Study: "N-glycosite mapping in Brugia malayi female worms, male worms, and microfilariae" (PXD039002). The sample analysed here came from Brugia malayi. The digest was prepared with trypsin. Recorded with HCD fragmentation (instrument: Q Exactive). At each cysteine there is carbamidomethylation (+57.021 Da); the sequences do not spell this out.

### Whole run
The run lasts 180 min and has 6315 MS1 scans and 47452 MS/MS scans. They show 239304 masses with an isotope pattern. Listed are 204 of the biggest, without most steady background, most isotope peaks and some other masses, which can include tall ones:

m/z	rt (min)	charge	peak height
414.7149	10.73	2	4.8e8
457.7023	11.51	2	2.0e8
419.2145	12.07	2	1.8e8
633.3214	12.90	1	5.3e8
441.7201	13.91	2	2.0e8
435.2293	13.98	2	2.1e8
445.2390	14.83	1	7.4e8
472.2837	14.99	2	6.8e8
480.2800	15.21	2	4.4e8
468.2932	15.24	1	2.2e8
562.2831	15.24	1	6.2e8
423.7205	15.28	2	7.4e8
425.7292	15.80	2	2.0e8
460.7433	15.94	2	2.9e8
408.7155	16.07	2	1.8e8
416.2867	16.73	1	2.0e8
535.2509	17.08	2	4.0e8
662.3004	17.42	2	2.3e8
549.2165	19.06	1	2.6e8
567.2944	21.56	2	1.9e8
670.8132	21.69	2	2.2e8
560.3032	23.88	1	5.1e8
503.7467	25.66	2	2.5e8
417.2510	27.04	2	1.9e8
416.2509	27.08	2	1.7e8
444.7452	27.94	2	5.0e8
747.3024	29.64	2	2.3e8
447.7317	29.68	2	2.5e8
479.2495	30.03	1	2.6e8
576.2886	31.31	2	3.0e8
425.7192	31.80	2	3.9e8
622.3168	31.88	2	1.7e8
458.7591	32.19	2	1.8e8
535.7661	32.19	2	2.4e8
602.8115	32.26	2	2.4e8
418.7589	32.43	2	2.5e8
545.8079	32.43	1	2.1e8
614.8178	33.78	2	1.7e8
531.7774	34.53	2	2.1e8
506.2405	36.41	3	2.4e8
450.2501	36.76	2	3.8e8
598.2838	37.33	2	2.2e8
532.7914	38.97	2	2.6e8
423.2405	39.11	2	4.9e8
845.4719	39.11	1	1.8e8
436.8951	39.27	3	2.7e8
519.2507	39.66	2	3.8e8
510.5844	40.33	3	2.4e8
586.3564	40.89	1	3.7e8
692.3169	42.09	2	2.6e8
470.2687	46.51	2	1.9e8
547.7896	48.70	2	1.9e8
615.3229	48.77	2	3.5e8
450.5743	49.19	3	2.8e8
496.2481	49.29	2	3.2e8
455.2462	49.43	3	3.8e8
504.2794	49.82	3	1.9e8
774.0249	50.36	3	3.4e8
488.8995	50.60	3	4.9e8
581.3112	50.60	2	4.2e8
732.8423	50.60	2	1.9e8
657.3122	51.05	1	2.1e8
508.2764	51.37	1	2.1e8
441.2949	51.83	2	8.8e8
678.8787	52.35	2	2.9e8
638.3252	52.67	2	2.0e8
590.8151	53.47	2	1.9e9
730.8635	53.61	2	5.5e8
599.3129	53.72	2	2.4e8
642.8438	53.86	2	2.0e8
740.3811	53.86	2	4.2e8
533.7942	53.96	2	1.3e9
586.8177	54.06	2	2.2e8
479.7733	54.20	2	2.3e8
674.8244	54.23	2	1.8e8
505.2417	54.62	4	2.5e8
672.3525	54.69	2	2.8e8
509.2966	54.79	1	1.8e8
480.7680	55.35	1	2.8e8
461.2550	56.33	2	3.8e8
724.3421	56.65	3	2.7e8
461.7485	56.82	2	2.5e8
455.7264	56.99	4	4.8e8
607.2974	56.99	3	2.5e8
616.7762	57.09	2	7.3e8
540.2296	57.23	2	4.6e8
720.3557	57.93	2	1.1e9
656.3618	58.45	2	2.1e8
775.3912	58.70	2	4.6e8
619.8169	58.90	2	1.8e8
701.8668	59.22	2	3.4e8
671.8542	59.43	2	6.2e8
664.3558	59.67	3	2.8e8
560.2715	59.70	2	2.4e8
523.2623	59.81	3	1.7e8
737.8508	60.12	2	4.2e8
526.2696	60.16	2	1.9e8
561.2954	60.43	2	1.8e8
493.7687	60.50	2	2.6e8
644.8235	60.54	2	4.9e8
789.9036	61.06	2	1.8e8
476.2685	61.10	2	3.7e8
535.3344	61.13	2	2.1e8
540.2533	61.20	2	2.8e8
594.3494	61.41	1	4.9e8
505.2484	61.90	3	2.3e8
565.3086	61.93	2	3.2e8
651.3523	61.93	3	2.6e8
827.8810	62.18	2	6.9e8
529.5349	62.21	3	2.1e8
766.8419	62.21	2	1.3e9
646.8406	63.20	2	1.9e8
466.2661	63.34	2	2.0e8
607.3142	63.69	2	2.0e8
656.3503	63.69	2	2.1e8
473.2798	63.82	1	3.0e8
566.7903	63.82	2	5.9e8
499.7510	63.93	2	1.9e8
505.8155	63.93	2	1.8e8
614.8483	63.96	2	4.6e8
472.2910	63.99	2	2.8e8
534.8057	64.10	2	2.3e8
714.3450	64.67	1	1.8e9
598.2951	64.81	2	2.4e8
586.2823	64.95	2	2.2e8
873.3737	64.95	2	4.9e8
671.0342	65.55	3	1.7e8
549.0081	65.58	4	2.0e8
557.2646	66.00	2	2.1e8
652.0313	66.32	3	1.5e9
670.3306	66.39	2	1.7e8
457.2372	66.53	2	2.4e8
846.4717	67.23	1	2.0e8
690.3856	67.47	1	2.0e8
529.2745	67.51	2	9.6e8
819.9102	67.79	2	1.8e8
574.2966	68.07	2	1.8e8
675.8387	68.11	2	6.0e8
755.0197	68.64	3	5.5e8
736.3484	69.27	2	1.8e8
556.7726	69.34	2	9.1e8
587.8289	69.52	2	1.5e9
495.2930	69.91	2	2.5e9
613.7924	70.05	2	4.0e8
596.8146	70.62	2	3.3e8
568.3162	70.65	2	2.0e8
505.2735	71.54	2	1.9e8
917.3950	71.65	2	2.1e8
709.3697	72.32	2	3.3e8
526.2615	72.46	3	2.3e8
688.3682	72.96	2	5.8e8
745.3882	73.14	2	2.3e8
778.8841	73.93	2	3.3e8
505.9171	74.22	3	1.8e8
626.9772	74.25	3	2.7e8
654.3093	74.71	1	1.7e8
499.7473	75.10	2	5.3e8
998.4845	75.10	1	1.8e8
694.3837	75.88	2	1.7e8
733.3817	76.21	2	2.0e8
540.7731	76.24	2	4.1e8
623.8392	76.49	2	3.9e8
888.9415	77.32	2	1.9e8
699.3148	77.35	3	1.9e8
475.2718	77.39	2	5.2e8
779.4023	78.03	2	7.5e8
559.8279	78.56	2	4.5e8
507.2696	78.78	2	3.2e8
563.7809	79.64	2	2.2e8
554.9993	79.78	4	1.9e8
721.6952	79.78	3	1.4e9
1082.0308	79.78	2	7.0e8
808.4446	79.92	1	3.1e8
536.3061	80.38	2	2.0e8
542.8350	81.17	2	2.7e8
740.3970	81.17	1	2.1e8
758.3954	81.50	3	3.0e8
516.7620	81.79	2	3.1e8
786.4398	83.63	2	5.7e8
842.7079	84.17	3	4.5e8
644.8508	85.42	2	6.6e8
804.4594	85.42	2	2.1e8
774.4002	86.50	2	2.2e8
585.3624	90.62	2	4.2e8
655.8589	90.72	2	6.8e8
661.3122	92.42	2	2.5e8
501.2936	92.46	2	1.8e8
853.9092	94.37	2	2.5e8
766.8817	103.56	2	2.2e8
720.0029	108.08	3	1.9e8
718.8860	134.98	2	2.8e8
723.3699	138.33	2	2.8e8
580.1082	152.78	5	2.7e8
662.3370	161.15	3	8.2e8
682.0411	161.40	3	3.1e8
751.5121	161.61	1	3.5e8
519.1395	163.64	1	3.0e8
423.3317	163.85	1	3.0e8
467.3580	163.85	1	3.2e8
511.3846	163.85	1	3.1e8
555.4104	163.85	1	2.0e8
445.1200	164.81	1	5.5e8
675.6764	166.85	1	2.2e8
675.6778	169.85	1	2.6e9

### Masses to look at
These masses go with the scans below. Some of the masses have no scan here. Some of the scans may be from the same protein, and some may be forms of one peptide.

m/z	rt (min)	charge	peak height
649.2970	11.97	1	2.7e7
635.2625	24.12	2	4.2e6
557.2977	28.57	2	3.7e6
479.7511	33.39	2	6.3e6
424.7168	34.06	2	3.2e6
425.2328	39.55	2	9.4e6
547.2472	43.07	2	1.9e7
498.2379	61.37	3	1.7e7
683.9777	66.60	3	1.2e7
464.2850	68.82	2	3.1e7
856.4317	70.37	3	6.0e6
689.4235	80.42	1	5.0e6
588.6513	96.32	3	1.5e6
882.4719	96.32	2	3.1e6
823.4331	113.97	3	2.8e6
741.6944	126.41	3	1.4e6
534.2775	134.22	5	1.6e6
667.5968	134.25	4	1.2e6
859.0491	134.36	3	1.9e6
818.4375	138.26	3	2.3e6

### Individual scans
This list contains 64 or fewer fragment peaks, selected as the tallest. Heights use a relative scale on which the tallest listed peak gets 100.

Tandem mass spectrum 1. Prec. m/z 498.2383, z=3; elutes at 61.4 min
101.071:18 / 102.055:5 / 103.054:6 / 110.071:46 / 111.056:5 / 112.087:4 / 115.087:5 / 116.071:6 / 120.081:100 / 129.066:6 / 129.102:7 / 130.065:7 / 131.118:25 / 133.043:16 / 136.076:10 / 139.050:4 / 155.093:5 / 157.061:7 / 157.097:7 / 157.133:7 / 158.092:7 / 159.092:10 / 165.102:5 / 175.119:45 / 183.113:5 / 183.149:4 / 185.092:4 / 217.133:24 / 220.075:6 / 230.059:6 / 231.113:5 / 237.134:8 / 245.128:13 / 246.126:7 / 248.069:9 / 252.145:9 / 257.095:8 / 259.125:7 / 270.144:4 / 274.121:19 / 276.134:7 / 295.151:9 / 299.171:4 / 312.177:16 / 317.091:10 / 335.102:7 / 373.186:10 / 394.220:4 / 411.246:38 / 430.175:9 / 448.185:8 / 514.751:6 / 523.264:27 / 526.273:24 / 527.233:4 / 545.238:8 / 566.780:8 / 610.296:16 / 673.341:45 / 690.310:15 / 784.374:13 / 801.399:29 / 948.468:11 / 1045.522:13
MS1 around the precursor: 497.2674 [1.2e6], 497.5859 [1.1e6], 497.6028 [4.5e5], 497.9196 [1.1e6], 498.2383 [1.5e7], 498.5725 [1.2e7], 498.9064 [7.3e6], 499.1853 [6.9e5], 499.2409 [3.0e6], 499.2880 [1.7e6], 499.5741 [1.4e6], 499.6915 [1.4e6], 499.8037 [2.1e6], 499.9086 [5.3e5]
Marked peaks:
175.119,y1 +R
312.177,y2 +H
411.246,y3 +V
526.273,y4 +D
673.341,y5 +F
801.399,y6 +Q
948.468,y7 +F
1045.522,y8 +P
523.264,y8++
566.780,y9++ +S
610.296,y10++ +S
690.310,y11++ +C
274.121,b2 +IC
448.185,b4 +SS
545.238,b5 +P
158.092,y1-NH3
295.151,y2-NH3
394.220,y3-NH3
784.374,y6-NH3
514.751,y8-NH3++
430.175,b4-H2O
246.126,a2
157.097,internal SP-CO
185.092,internal SP
217.133,internal PF-CO
220.075,internal CS-CO
230.059,internal CS-H2O
237.134,internal VH
245.128,internal PF
248.069,internal CS
276.134,internal FQ
317.091,internal CSS-H2O
335.102,internal CSS
373.186,internal PFQ
101.071,imm(Q)
110.071,imm(H)
112.087,imm(R-NH3)
120.081,imm(F)
133.043,imm(C(cam))
Proposed sequence: ICSSPFQFDVHR
Probability correct: 99%

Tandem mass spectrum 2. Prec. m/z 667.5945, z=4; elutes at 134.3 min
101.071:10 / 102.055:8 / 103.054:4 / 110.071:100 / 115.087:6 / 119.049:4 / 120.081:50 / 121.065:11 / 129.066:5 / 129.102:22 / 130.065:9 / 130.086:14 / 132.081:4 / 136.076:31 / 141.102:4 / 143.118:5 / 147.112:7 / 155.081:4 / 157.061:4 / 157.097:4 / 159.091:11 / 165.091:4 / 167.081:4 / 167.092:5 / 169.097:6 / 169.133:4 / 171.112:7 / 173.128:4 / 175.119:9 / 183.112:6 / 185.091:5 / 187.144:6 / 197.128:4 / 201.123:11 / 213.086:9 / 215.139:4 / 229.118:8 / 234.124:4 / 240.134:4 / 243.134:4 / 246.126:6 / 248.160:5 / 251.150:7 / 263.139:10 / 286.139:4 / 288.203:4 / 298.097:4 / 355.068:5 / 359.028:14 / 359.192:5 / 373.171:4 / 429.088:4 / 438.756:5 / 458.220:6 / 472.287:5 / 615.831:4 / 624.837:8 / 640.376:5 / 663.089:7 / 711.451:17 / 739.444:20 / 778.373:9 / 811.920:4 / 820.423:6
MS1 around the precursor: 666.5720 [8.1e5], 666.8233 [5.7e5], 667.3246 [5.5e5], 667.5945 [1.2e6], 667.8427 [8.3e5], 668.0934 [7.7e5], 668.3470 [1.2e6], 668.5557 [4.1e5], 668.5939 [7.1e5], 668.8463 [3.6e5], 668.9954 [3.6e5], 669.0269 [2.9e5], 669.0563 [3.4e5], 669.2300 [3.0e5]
Marked peaks:
147.112,y1 +K
248.160,y2 +T
778.373,y6
458.220,y7++ +H
472.287,b4
640.376,b6 +PA
739.444,b7 +V
438.756,b8++ +H
624.837,b12++
820.423,b15++ +LYD
129.102,y1-H2O
130.086,y1-NH3
359.192,y3-NH3
185.091,b2-H2O
615.831,b12-H2O++
711.451,a7
663.089,p-H2O++++
141.102,internal PA-CO
143.118,internal AV-CO
169.097,internal PA
171.112,internal AV
187.144,internal TL-CO
197.128,internal TL-H2O
201.123,internal ID-CO
215.139,internal TL
229.118,internal ID
243.134,internal LE
251.150,internal LH
286.139,internal GID
298.097,internal HC
373.171,internal SGID
101.071,imm(Q)
102.055,imm(E)
110.071,imm(H)
136.076,imm(Y)
Proposed sequence: TTLRPAVHSGIDLYDLHCLEQTK
Probability correct: 90%

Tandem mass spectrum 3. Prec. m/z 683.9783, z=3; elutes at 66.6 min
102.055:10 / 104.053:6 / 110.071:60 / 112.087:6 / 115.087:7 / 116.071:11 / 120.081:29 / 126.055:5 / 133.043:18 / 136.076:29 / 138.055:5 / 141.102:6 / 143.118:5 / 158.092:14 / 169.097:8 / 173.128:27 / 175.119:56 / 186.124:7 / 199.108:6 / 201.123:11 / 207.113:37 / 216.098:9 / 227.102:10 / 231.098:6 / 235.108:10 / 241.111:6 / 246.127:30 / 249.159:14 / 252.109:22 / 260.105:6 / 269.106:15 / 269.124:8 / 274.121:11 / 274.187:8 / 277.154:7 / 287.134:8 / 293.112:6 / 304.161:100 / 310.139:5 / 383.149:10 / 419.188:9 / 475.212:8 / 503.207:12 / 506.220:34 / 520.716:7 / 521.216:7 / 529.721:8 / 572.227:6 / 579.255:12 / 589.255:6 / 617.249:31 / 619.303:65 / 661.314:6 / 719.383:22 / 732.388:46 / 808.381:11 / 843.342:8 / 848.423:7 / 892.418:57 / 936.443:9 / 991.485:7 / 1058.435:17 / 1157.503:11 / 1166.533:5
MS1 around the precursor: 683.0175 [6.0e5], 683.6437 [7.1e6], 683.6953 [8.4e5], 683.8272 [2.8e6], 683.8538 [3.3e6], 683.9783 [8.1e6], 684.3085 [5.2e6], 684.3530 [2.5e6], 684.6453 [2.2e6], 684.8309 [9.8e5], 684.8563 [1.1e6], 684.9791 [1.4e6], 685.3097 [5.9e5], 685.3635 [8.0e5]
Marked peaks:
175.119,y1 +R
304.161,y2 +E
419.188,y3 +D
506.220,y4 +S
619.303,y5 +L
732.388,y6 +I
892.418,y7 +C
991.485,y8 +V
235.108,b2 +SF
503.207,b4 +MH
252.109,b4++
617.249,b5 +N
843.342,b7 +PE
1058.435,b9 +TN
529.721,b9++
1157.503,b10 +V
579.255,b10++
158.092,y1-NH3
287.134,y2-NH3
520.716,b9-H2O++
207.113,a2
475.212,a4
589.255,a5
173.128,internal LS-CO
199.108,internal PE-CO
201.123,internal LS
216.098,internal TN
227.102,internal PE
231.098,internal ET
241.111,internal MH-CO
246.127,internal CI-CO
260.105,internal VC
269.106,internal MH
274.121,internal CI
383.149,internal MHN
102.055,imm(E)
104.053,imm(M)
110.071,imm(H)
112.087,imm(R-NH3)
120.081,imm(F)
133.043,imm(C(cam))
521.216,b9-H2O++ 13C
Proposed sequence: SFMHNPETNVCILSDER as its M+1 isotope
Probability correct: 99%

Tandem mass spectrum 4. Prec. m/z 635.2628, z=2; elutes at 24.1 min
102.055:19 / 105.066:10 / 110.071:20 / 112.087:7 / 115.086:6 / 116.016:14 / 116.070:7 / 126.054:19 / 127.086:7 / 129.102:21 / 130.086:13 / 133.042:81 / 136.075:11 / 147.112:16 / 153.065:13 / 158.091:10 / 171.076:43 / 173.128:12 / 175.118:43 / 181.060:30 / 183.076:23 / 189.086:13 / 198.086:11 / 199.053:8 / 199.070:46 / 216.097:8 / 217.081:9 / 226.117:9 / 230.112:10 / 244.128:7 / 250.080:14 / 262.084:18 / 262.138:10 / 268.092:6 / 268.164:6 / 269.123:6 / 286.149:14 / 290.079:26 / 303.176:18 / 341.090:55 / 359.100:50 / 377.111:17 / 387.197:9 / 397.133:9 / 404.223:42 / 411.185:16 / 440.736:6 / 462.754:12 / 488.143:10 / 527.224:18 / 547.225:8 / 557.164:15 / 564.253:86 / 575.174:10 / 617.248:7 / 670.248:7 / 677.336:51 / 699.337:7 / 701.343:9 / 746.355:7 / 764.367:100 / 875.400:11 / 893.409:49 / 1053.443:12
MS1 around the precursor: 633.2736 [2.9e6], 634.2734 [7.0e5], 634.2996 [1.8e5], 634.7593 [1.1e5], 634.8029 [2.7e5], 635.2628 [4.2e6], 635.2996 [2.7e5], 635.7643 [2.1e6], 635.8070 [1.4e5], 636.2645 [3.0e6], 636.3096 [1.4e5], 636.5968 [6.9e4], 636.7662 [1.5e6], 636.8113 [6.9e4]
Marked peaks:
175.118,y1 +R
303.176,y2 +Q
404.223,y3 +T
564.253,y4 +C
677.336,y5 +L
764.367,y6 +S
893.409,y7 +E
1053.443,y8 +C
527.224,y8++
217.081,b2 +ES
377.111,b3 +C
158.091,y1-NH3
286.149,y2-NH3
387.197,y3-NH3
547.225,y4-NH3
746.355,y6-H2O
875.400,y7-H2O
199.070,b2-H2O
359.100,b3-H2O
488.143,b4-H2O
575.174,b5-H2O
102.055,a1
189.086,a2
230.112,internal TQ
262.084,internal CT
290.079,internal CE
112.087,imm(R-NH3)
133.042,imm(C(cam))
Proposed sequence: ESCESLCTQR
Probability correct: 99%

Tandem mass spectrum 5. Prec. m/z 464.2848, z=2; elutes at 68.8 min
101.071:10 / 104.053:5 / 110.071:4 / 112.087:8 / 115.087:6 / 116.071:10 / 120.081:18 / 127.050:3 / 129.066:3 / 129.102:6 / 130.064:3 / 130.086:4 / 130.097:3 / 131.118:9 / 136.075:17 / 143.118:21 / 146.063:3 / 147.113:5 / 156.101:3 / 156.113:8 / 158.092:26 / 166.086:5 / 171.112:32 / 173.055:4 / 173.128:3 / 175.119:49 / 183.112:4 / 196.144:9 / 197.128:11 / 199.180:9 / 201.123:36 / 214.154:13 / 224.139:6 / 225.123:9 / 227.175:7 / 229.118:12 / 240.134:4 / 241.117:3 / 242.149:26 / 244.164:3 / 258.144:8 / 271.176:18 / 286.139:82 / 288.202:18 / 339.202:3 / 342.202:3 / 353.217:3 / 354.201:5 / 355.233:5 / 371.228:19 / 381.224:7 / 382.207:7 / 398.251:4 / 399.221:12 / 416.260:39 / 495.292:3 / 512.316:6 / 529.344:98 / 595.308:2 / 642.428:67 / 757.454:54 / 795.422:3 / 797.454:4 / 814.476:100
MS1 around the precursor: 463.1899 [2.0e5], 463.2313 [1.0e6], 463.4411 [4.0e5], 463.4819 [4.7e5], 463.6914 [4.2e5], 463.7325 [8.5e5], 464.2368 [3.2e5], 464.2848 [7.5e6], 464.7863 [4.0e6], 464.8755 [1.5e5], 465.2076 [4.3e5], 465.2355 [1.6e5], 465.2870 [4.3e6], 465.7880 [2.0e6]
Marked peaks:
175.119,y1 +R
288.202,y2 +L
416.260,y3 +Q
529.344,y4 +L
642.428,y5 +I
757.454,y6 +D
814.476,y7 +G
171.112,b2 +LG
286.139,b3 +D
399.221,b4 +I
158.092,y1-NH3
271.176,y2-NH3
398.251,y3-H2O
797.454,y7-NH3
143.118,a2
258.144,a3
371.228,a4
173.055,internal GD
199.180,internal IL-CO
201.123,internal DI-CO
214.154,internal LQ-CO
227.175,internal IL
229.118,internal DI
242.149,internal LQ
342.202,internal DIL
355.233,internal ILQ
101.071,imm(Q)
112.087,imm(R-NH3)
Proposed sequence: LGDILQLR
Probability correct: 99%

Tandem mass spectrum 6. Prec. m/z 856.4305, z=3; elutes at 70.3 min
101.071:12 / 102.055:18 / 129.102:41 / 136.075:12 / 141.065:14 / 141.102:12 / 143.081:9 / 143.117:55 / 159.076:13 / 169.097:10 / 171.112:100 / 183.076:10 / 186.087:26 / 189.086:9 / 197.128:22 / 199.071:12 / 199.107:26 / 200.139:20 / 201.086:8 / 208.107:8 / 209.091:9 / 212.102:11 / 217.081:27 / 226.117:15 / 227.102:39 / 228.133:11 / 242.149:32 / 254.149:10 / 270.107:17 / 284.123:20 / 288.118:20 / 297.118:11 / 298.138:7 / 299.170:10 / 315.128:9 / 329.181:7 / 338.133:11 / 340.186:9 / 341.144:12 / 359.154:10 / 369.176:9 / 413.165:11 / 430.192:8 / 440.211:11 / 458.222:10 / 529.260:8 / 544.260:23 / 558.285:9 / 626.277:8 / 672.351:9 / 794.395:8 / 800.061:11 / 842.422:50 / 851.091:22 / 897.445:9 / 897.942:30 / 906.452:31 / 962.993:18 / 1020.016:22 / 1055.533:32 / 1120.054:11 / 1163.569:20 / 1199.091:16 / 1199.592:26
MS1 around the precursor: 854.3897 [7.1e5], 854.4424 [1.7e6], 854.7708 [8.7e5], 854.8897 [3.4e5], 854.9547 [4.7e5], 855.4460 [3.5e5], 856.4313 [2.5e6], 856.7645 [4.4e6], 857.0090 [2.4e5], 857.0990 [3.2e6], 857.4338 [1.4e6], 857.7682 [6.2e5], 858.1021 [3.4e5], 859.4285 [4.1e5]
Marked peaks:
544.260,y5
672.351,y6 +K
842.422,y16++
906.452,y17++ +Q
962.993,y18++ +I
1020.016,y19++ +N
1055.533,y20++ +A
1120.054,y21++ +E
1163.569,y22++ +S
1199.091,y23++ +A
171.112,b2 +VA
242.149,b3 +A
329.181,b4 +S
458.222,b5 +E
529.260,b6 +A
897.445,y17-H2O++
897.942,y17-NH3++
440.211,b5-H2O
626.277,b7-NH3
143.117,a2
141.065,internal AS-H2O
141.102,internal PA-CO
143.081,internal AA
159.076,internal AS
169.097,internal PA
183.076,internal EA-H2O
186.087,internal AN
189.086,internal SE-CO
199.071,internal SE-H2O
199.107,internal PE-CO
200.139,internal NI-CO
201.086,internal EA
209.091,internal PE-H2O
217.081,internal SE
226.117,internal QP
227.102,internal PE
228.133,internal NI
270.107,internal ASE-H2O
284.123,internal PAD
288.118,internal ASE
297.118,internal EAN-H2O
299.170,internal ANI
315.128,internal EAN
340.186,internal PEI
359.154,internal AASE
413.165,internal PADE
101.071,imm(Q)
102.055,imm(E)
1199.592,y23++ 13C
Proposed sequence: VAASEANIQPEISGGDKLDKPADEL
Probability correct: 90%

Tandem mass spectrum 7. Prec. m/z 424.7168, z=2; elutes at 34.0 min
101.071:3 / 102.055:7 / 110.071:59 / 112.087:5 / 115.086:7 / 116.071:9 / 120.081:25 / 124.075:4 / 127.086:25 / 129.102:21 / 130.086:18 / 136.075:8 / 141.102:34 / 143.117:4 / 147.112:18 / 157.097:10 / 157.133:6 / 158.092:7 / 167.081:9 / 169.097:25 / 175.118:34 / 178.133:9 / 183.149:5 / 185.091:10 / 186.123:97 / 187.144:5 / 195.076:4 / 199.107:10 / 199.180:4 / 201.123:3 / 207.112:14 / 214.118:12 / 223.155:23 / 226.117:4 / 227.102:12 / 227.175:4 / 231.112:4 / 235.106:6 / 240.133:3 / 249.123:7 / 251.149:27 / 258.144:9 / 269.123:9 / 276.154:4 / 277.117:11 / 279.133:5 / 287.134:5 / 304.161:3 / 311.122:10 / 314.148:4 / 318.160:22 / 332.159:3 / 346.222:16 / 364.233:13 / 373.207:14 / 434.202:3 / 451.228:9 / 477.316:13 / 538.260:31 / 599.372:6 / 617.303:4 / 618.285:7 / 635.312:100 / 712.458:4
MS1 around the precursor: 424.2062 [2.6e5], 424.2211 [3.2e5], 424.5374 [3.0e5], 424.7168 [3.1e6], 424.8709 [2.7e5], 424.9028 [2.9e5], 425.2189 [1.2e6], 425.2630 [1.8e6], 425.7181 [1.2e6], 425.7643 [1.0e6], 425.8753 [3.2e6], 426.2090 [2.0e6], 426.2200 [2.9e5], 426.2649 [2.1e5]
Marked peaks:
175.118,y1 +R
304.161,y2 +E
451.228,y3 +F
538.260,y4 +S
635.312,y5 +P
318.160,y5++
214.118,b2 +NV
158.092,y1-NH3
287.134,y2-NH3
434.202,y3-NH3
617.303,y5-H2O
618.285,y5-NH3
186.123,a2
314.148,internal PSF-H2O
332.159,internal PSF
102.055,imm(E)
112.087,imm(R-NH3)
120.081,imm(F)
Proposed sequence: NVPSFER
Probability correct: 99%

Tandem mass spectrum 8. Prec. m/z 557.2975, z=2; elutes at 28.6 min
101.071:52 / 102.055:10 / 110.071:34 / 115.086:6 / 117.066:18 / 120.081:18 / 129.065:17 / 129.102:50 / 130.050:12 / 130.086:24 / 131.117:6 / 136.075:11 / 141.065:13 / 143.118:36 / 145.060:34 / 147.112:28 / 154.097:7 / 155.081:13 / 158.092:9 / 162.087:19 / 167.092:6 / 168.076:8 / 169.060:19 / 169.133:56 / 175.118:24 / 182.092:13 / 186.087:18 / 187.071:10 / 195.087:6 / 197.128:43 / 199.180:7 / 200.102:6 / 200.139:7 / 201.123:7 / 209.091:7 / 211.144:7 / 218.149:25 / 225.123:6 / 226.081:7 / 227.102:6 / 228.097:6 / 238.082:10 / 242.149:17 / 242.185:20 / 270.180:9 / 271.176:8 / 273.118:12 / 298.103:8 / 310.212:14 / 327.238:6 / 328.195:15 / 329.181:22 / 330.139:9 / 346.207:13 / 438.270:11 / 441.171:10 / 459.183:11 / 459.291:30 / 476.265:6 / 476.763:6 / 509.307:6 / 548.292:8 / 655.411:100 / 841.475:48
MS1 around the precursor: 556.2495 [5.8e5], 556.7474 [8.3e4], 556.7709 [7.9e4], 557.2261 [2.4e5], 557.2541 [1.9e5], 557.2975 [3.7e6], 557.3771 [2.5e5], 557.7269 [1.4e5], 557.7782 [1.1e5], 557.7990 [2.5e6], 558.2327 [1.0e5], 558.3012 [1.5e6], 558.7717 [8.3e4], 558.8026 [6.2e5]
Marked peaks:
147.112,y1 +K
218.149,y2 +A
346.207,y3 +Q
459.291,y4 +L
655.411,y6 +PV
841.475,y8 +GE
145.060,b2 +SG
273.118,b3 +Q
330.139,b4 +G
459.183,b5 +E
129.102,y1-H2O
130.086,y1-NH3
200.139,y2-H2O
201.123,y2-NH3
328.195,y3-H2O
329.181,y3-NH3
476.265,y9-H2O++
441.171,b5-H2O
117.066,a2
548.292,p-H2O++
310.212,internal PVL
438.270,internal PVLQ
509.307,internal PVLQA
101.071,imm(Q)
102.055,imm(E)
476.763,y9-H2O++ 13C
Proposed sequence: SGQGEPVLQAK
Probability correct: 99%

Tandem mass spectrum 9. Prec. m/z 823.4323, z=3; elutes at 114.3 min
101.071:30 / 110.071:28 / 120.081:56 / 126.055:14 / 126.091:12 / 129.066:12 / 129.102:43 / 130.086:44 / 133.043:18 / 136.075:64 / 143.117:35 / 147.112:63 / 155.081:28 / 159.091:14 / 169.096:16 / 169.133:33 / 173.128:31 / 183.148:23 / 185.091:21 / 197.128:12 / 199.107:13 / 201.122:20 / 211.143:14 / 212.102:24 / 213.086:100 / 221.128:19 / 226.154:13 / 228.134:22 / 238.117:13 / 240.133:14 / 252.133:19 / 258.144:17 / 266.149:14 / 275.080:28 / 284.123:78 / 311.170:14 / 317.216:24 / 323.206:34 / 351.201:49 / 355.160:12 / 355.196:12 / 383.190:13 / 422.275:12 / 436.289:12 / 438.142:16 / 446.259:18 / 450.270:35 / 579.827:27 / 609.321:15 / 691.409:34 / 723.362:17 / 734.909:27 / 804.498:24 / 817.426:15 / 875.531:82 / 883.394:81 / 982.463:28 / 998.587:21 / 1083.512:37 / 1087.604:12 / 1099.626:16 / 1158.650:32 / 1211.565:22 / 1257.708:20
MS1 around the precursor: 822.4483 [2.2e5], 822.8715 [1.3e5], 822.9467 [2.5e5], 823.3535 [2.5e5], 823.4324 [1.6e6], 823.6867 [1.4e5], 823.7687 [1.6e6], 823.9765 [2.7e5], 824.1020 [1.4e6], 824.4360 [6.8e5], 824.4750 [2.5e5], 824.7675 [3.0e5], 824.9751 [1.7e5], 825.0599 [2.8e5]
Marked peaks:
147.112,y1 +K
317.216,y3 +GI
446.259,y4 +E
609.321,y5 +Y
723.362,y6 +N
883.394,y7 +C
982.463,y8 +V
1083.512,y9 +T
1211.565,y10 +Q
211.143,b2 +LP
691.409,b7
804.498,b8 +I
875.531,b9 +A
1087.604,b11 +PD
1158.650,b12 +A
1257.708,b13 +V
129.102,y1-H2O
130.086,y1-NH3
183.148,a2
817.426,p-H2O+++
252.133,internal PGP
284.123,internal APD
351.201,internal PGPV
355.160,internal APDA
383.190,internal PDAV
438.142,internal CNY
450.270,internal PGPVV
101.071,imm(Q)
133.043,imm(C(cam))
136.075,imm(Y)
Proposed sequence: LPGPVVQIAPDAVQTVCNYEGIK
Probability correct: 99%

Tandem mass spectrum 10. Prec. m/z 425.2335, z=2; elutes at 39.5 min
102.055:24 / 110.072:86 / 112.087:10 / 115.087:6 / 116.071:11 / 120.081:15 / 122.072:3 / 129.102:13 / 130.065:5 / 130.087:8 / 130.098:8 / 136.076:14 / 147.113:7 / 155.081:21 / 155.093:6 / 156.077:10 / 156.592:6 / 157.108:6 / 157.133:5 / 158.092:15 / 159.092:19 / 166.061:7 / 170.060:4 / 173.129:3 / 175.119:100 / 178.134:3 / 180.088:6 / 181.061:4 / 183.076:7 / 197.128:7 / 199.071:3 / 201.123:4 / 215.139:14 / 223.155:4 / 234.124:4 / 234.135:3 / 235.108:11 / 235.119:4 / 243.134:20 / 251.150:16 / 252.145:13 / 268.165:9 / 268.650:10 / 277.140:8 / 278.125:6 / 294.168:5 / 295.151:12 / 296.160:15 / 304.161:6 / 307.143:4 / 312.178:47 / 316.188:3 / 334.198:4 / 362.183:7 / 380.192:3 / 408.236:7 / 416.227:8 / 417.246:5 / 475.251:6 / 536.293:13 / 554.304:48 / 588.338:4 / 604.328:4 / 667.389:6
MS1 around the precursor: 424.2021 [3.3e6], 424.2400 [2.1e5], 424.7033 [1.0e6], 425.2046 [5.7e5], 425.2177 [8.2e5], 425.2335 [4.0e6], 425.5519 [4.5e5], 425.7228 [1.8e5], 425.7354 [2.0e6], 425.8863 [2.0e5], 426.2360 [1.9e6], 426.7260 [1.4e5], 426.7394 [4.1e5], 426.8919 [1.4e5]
Marked peaks:
175.119,y1 +R
312.178,y2 +H
554.304,y4 +EL
667.389,y5 +L
334.198,y5++
183.076,b2 +[-17.0265]-QA
296.160,b3 +L
157.108,y1-H2O
158.092,y1-NH3
294.168,y2-H2O
295.151,y2-NH3
408.236,y3-NH3
536.293,y4-H2O
268.650,y4-H2O++
155.081,a2
268.165,a3
416.227,p-H2O++
215.139,internal LE-CO
223.155,internal LH-CO
243.134,internal LE
251.150,internal LH
362.183,internal ELH-H2O
380.192,internal ELH
102.055,imm(E)
110.072,imm(H)
112.087,imm(R-NH3)
Proposed sequence: [-17.0265]-QALELHR
Probability correct: 90%

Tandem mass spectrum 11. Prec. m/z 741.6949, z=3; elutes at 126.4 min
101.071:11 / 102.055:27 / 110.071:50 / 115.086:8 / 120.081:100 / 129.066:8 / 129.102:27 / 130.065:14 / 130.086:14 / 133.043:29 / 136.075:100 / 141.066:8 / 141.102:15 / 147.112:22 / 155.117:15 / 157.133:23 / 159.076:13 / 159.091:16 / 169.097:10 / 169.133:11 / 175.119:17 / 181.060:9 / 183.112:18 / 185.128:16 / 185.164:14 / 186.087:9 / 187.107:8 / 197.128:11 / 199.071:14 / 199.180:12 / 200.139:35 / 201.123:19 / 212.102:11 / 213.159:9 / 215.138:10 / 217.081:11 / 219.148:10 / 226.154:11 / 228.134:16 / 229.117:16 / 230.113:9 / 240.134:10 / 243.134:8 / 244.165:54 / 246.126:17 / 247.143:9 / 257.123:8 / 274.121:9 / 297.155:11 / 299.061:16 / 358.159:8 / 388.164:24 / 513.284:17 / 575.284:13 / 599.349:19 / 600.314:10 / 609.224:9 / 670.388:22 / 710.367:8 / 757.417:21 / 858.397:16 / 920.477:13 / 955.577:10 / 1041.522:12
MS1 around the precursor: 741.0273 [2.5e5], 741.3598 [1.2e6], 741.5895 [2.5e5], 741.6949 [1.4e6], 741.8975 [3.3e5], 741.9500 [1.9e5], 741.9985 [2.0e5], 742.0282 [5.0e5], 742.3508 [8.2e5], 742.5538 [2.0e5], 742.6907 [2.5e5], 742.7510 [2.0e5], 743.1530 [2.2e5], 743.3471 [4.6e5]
Marked peaks:
147.112,y1 +K
244.165,y2 +P
599.349,y6
670.388,y7 +A
757.417,y8 +S
920.477,y9 +Y
228.134,b2 +NL
388.164,b3 +C
600.314,b5 +LV
858.397,b7 +EE
129.102,y1-H2O
130.086,y1-NH3
226.154,y2-H2O
200.139,a2
212.102,internal SAA-H2O
230.113,internal SAA
257.123,internal AAN
358.159,internal VEE
102.055,imm(E)
133.043,imm(C(cam))
136.075,imm(Y)
Proposed sequence: NLCLVEEVESEYSAAANVPK as its M+1 isotope
Probability correct: 99%

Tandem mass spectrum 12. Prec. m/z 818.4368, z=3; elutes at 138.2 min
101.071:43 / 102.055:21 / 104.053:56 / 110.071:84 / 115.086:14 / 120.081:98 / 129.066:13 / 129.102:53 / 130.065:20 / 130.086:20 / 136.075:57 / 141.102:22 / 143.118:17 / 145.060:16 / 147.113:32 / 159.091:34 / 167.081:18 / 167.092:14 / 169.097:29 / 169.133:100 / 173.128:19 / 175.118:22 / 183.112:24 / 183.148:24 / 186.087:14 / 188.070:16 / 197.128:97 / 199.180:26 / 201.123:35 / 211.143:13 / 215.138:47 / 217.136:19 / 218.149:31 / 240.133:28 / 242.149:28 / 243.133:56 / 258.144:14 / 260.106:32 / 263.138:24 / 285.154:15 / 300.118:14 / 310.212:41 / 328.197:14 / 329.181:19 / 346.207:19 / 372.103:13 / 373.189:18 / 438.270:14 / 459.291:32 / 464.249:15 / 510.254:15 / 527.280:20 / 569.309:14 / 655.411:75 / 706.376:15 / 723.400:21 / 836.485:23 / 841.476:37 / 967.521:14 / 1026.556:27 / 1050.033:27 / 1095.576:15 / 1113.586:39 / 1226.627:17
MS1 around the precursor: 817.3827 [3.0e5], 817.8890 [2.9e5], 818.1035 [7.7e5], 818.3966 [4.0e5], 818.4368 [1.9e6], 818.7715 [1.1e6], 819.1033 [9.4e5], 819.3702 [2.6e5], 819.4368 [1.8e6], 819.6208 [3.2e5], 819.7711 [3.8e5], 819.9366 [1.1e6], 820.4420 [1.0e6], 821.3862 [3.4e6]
Marked peaks:
147.113,y1 +K
218.149,y2 +A
346.207,y3 +Q
459.291,y4 +L
655.411,y6 +PV
841.476,y8 +GE
1026.556,y10 +GQ
1113.586,y11 +S
243.133,b2 +IE
527.280,b5 +LGN
723.400,b7 +PV
836.485,b8 +L
967.521,b9 +M
1095.576,b10 +Q
1226.627,b11 +M
129.102,y1-H2O
130.086,y1-NH3
201.123,y2-NH3
328.197,y3-H2O
329.181,y3-NH3
510.254,b5-NH3
706.376,b7-NH3
215.138,a2
240.133,internal LSG-H2O
258.144,internal LSG
285.154,internal LGN
310.212,internal PVL
373.189,internal LMQ
438.270,internal PVLQ
569.309,internal PVLMQ
101.071,imm(Q)
102.055,imm(E)
104.053,imm(M)
Proposed sequence: IELGNPVLMQMLSGQGEPVLQAK as its M+1 isotope
Probability correct: 99%

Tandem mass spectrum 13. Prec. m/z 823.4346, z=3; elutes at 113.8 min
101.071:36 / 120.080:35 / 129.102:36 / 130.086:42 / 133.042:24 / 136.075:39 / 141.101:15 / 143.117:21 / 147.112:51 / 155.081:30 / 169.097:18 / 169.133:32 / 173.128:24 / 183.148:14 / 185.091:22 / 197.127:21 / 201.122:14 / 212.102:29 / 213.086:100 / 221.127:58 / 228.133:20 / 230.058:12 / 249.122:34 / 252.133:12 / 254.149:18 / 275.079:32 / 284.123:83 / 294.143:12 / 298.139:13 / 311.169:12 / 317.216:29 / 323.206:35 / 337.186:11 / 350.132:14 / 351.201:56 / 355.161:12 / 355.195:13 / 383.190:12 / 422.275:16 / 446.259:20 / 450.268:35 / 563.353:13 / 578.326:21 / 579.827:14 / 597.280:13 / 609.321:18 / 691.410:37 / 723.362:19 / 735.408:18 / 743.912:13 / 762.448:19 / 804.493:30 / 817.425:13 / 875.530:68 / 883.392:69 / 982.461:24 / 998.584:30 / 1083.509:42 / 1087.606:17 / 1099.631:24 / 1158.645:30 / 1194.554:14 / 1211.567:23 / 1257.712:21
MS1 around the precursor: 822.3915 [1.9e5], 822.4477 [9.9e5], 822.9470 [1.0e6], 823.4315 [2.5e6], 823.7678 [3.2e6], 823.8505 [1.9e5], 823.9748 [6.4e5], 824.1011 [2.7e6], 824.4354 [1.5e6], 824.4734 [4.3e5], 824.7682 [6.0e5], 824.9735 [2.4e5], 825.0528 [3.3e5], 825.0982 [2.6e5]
The same precursor as scan 9. Recurring here: scan 9's y3, y4, y5, y6, y7, y8, y9 and y10.
Marked peaks:
147.112,y1 +K
317.216,y3 +GI
446.259,y4 +E
609.321,y5 +Y
723.362,y6 +N
883.392,y7 +C
982.461,y8 +V
1083.509,y9 +T
1211.567,y10 +Q
563.353,b6
691.410,b7 +Q
804.493,b8 +I
875.530,b9 +A
1087.606,b11 +PD
1158.645,b12 +A
1257.712,b13 +V
129.102,y1-H2O
130.086,y1-NH3
597.280,y10-H2O++
183.148,a2
817.425,p-H2O+++
252.133,internal PGP
254.149,internal GPV
284.123,internal APD
350.132,internal YEG
351.201,internal PGPV
355.161,internal APDA
383.190,internal PDAV
450.268,internal PGPVV
578.326,internal PGPVVQ
101.071,imm(Q)
133.042,imm(C(cam))
136.075,imm(Y)
Proposed sequence: LPGPVVQIAPDAVQTVCNYEGIK
Probability correct: 99%

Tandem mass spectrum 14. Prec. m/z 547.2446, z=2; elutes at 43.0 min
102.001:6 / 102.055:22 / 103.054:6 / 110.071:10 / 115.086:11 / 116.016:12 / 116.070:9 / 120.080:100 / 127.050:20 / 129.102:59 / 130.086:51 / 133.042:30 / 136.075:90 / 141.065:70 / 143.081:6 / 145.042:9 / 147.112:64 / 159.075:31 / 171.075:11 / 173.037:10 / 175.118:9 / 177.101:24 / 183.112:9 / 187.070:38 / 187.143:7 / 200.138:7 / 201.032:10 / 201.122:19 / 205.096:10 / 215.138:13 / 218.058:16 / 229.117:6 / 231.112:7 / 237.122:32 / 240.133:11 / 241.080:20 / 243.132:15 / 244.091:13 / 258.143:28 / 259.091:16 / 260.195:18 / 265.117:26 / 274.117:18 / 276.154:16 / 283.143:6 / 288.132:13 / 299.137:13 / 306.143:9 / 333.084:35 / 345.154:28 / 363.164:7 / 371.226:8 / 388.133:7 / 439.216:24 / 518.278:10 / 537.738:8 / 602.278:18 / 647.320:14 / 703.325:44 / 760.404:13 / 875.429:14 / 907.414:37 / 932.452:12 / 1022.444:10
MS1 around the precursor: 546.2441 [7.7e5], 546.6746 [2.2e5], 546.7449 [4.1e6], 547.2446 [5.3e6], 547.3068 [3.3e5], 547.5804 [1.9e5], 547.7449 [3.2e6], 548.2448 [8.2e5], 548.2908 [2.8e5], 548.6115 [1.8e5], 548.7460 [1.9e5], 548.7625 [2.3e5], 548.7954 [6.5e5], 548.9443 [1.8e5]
Marked peaks:
147.112,y1 +K
276.154,y2 +E
439.216,y3 +Y
602.278,y4 +Y
703.325,y5 +T
907.414,y7 +GF
1022.444,y8 +D
187.070,b2 +AD
244.091,b3 +G
129.102,y1-H2O
130.086,y1-NH3
258.143,y2-H2O
159.075,a2
177.101,internal GF-CO
205.096,internal GF
237.122,internal TY-CO
265.117,internal TY
288.132,internal GFT-H2O
306.143,internal GFT
102.055,imm(E)
120.080,imm(F)
136.075,imm(Y)
Proposed sequence: ADGFTYYEK
Probability correct: 99%

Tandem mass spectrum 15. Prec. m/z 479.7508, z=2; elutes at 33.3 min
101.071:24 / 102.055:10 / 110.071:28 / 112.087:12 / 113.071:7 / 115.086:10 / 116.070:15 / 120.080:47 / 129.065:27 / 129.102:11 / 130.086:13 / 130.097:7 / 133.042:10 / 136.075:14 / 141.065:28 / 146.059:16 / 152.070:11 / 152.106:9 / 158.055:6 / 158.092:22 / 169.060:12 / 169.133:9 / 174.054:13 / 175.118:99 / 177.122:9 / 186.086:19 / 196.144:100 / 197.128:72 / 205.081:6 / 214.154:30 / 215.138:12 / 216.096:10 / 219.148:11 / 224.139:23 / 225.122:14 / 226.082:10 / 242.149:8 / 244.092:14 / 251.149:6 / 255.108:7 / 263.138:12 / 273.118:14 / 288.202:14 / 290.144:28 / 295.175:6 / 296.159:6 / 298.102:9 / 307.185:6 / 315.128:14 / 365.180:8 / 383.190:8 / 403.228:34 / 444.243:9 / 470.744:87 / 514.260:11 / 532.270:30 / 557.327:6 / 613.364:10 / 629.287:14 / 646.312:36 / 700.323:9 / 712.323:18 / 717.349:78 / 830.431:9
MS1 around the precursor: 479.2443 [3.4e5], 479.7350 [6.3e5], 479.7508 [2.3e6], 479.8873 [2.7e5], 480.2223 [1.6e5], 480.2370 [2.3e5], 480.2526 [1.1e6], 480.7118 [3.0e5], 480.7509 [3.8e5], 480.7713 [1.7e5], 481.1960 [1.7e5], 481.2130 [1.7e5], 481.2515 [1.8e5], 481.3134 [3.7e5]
Marked peaks:
175.118,y1 +R
290.144,y2 +D
403.228,y3 +L
532.270,y4 +E
646.312,y5 +N
717.349,y6 +A
830.431,y7 +L
242.149,b2 +QL
158.092,y1-NH3
273.118,y2-NH3
514.260,y4-H2O
629.287,y5-NH3
700.323,y6-NH3
224.139,b2-H2O
225.122,b2-NH3
295.175,b3-H2O
296.159,b3-NH3
101.071,a1
214.154,a2
470.744,p-H2O++
186.086,internal AN
216.096,internal NE-CO
226.082,internal NE-H2O
244.092,internal NE
315.128,internal ANE
102.055,imm(E)
112.087,imm(R-NH3)
Proposed sequence: QLANELDR
Probability correct: 99%

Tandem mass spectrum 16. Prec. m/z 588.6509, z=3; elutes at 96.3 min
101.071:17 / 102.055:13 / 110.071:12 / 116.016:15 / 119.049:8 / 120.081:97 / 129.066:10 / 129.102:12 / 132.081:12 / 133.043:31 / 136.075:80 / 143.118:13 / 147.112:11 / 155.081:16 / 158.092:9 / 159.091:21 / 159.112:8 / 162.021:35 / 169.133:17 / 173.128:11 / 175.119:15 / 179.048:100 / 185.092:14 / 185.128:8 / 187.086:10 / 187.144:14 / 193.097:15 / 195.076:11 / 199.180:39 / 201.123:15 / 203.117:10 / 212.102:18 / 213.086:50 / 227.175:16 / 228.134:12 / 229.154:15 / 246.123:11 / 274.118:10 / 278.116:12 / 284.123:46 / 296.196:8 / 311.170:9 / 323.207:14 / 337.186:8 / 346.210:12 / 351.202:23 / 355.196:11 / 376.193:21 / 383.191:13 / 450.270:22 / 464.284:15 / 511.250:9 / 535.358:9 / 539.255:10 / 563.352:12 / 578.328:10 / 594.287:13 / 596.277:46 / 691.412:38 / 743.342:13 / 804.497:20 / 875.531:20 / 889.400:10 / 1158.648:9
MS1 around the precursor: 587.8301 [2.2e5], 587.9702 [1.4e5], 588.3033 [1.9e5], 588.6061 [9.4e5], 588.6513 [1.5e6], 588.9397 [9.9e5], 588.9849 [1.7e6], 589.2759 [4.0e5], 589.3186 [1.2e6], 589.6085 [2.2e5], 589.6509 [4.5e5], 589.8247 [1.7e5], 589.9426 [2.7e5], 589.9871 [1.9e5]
Relative to scan 9, the neutral mass is about 704.34 Da lighter. The peaks in common include that scan's b7, b8, b9 and b12. Shifted by that mass: scan 9's y7 to 179.048 (y1 here), y8 to 278.116 (y2 here).
Marked peaks:
179.048,y1 +C
278.116,y2 +V
889.400,y8
464.284,b5
563.352,b6 +V
691.412,b7 +Q
804.497,b8 +I
875.531,b9 +A
1158.648,b12 +PDA
535.358,a6
101.071,imm(Q)
133.043,imm(C(cam))
Proposed sequence: LPGPVVQIAPDAVQTVC
Probability correct: 99%

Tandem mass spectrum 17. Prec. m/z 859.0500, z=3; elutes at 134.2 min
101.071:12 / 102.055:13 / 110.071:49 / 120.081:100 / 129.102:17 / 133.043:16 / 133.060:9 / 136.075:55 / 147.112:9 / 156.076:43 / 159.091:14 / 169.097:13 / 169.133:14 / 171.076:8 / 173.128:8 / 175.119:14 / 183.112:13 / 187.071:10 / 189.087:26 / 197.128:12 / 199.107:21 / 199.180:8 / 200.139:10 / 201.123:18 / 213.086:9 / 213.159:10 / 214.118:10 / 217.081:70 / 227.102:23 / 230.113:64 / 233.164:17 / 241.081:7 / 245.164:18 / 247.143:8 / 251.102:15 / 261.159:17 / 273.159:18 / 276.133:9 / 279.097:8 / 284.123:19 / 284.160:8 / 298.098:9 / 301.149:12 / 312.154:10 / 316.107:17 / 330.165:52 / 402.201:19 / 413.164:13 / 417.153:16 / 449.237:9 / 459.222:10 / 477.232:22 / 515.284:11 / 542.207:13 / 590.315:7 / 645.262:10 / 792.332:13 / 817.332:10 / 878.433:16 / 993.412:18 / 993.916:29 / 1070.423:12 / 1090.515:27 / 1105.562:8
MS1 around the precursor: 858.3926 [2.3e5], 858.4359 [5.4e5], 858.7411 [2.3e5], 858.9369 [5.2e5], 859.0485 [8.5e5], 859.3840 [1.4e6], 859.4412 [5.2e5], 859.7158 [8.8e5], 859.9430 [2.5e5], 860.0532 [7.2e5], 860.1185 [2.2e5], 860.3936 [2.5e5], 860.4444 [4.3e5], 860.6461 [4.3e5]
Marked peaks:
156.076,y1 +H
316.107,y2 +C
417.153,y3 +T
645.262,y5 +DI
792.332,y6 +F
1070.423,y8 +DY
993.412,y16++
217.081,b2 +SE
330.165,b3 +L
477.232,b4 +F
590.315,b5 +I
298.098,y2-H2O
312.154,b3-H2O
459.222,b4-H2O
189.087,a2
449.237,a4
187.071,internal EG
199.107,internal PE-CO
227.102,internal PE
233.164,internal LF-CO
251.102,internal DY-CO
261.159,internal LF
276.133,internal FQ
279.097,internal DY
284.123,internal PEG
413.164,internal PEGE
542.207,internal PEGEE
101.071,imm(Q)
102.055,imm(E)
110.071,imm(H)
120.081,imm(F)
133.043,imm(C(cam))
136.075,imm(Y)
993.916,y16++ 13C
Proposed sequence: SELFIPEGEEFQVDYFDITCH
Probability correct: 99%

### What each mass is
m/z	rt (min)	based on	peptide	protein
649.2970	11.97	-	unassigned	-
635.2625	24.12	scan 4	ESCESLCTQR	bma-noah-1
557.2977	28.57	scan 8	SGQGEPVLQAK	bma-noah-1
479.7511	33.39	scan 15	QLANELDR	bma-noah-1
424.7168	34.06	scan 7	NVPSFER	bma-noah-1
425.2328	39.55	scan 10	[-17.0265]-QALELHR	bma-noah-1
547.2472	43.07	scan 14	ADGFTYYEK	bma-noah-1
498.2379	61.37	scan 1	ICSSPFQFDVHR	bma-noah-1
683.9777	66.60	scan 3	SFMHNPETNVCILSDER as its M+1 isotope	bma-noah-1
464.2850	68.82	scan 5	LGDILQLR	bma-noah-1
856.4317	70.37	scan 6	VAASEANIQPEISGGDKLDKPADEL	bma-noah-1
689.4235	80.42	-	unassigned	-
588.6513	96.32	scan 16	LPGPVVQIAPDAVQTVC	bma-noah-1
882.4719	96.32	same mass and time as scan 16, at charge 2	LPGPVVQIAPDAVQTVC	bma-noah-1
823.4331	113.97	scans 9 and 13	LPGPVVQIAPDAVQTVCNYEGIK	bma-noah-1
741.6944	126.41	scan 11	NLCLVEEVESEYSAAANVPK as its M+1 isotope	bma-noah-1
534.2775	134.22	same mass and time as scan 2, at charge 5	TTLRPAVHSGIDLYDLHCLEQTK	bma-noah-1
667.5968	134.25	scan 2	TTLRPAVHSGIDLYDLHCLEQTK	bma-noah-1
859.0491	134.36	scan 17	SELFIPEGEEFQVDYFDITCH	bma-noah-1
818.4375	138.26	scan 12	IELGNPVLMQMLSGQGEPVLQAK as its M+1 isotope	bma-noah-1

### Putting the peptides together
- Scans 1, 2, 3, 4, 5, 6, 7, 8, 9, 10, 11, 12, 13, 14, 15, 16 and 17: 16 peptides of BMA-NOAH-1, isoform a (bma-noah-1, A0A0K0J6N4). These scans cover residues 120-131, 227-234, 241-250, 262-278, 290-298, 309-315, 378-398, 473-495, 573-592, 664-686, 738-762, 767-773 and 845-875 of its 1090 residues.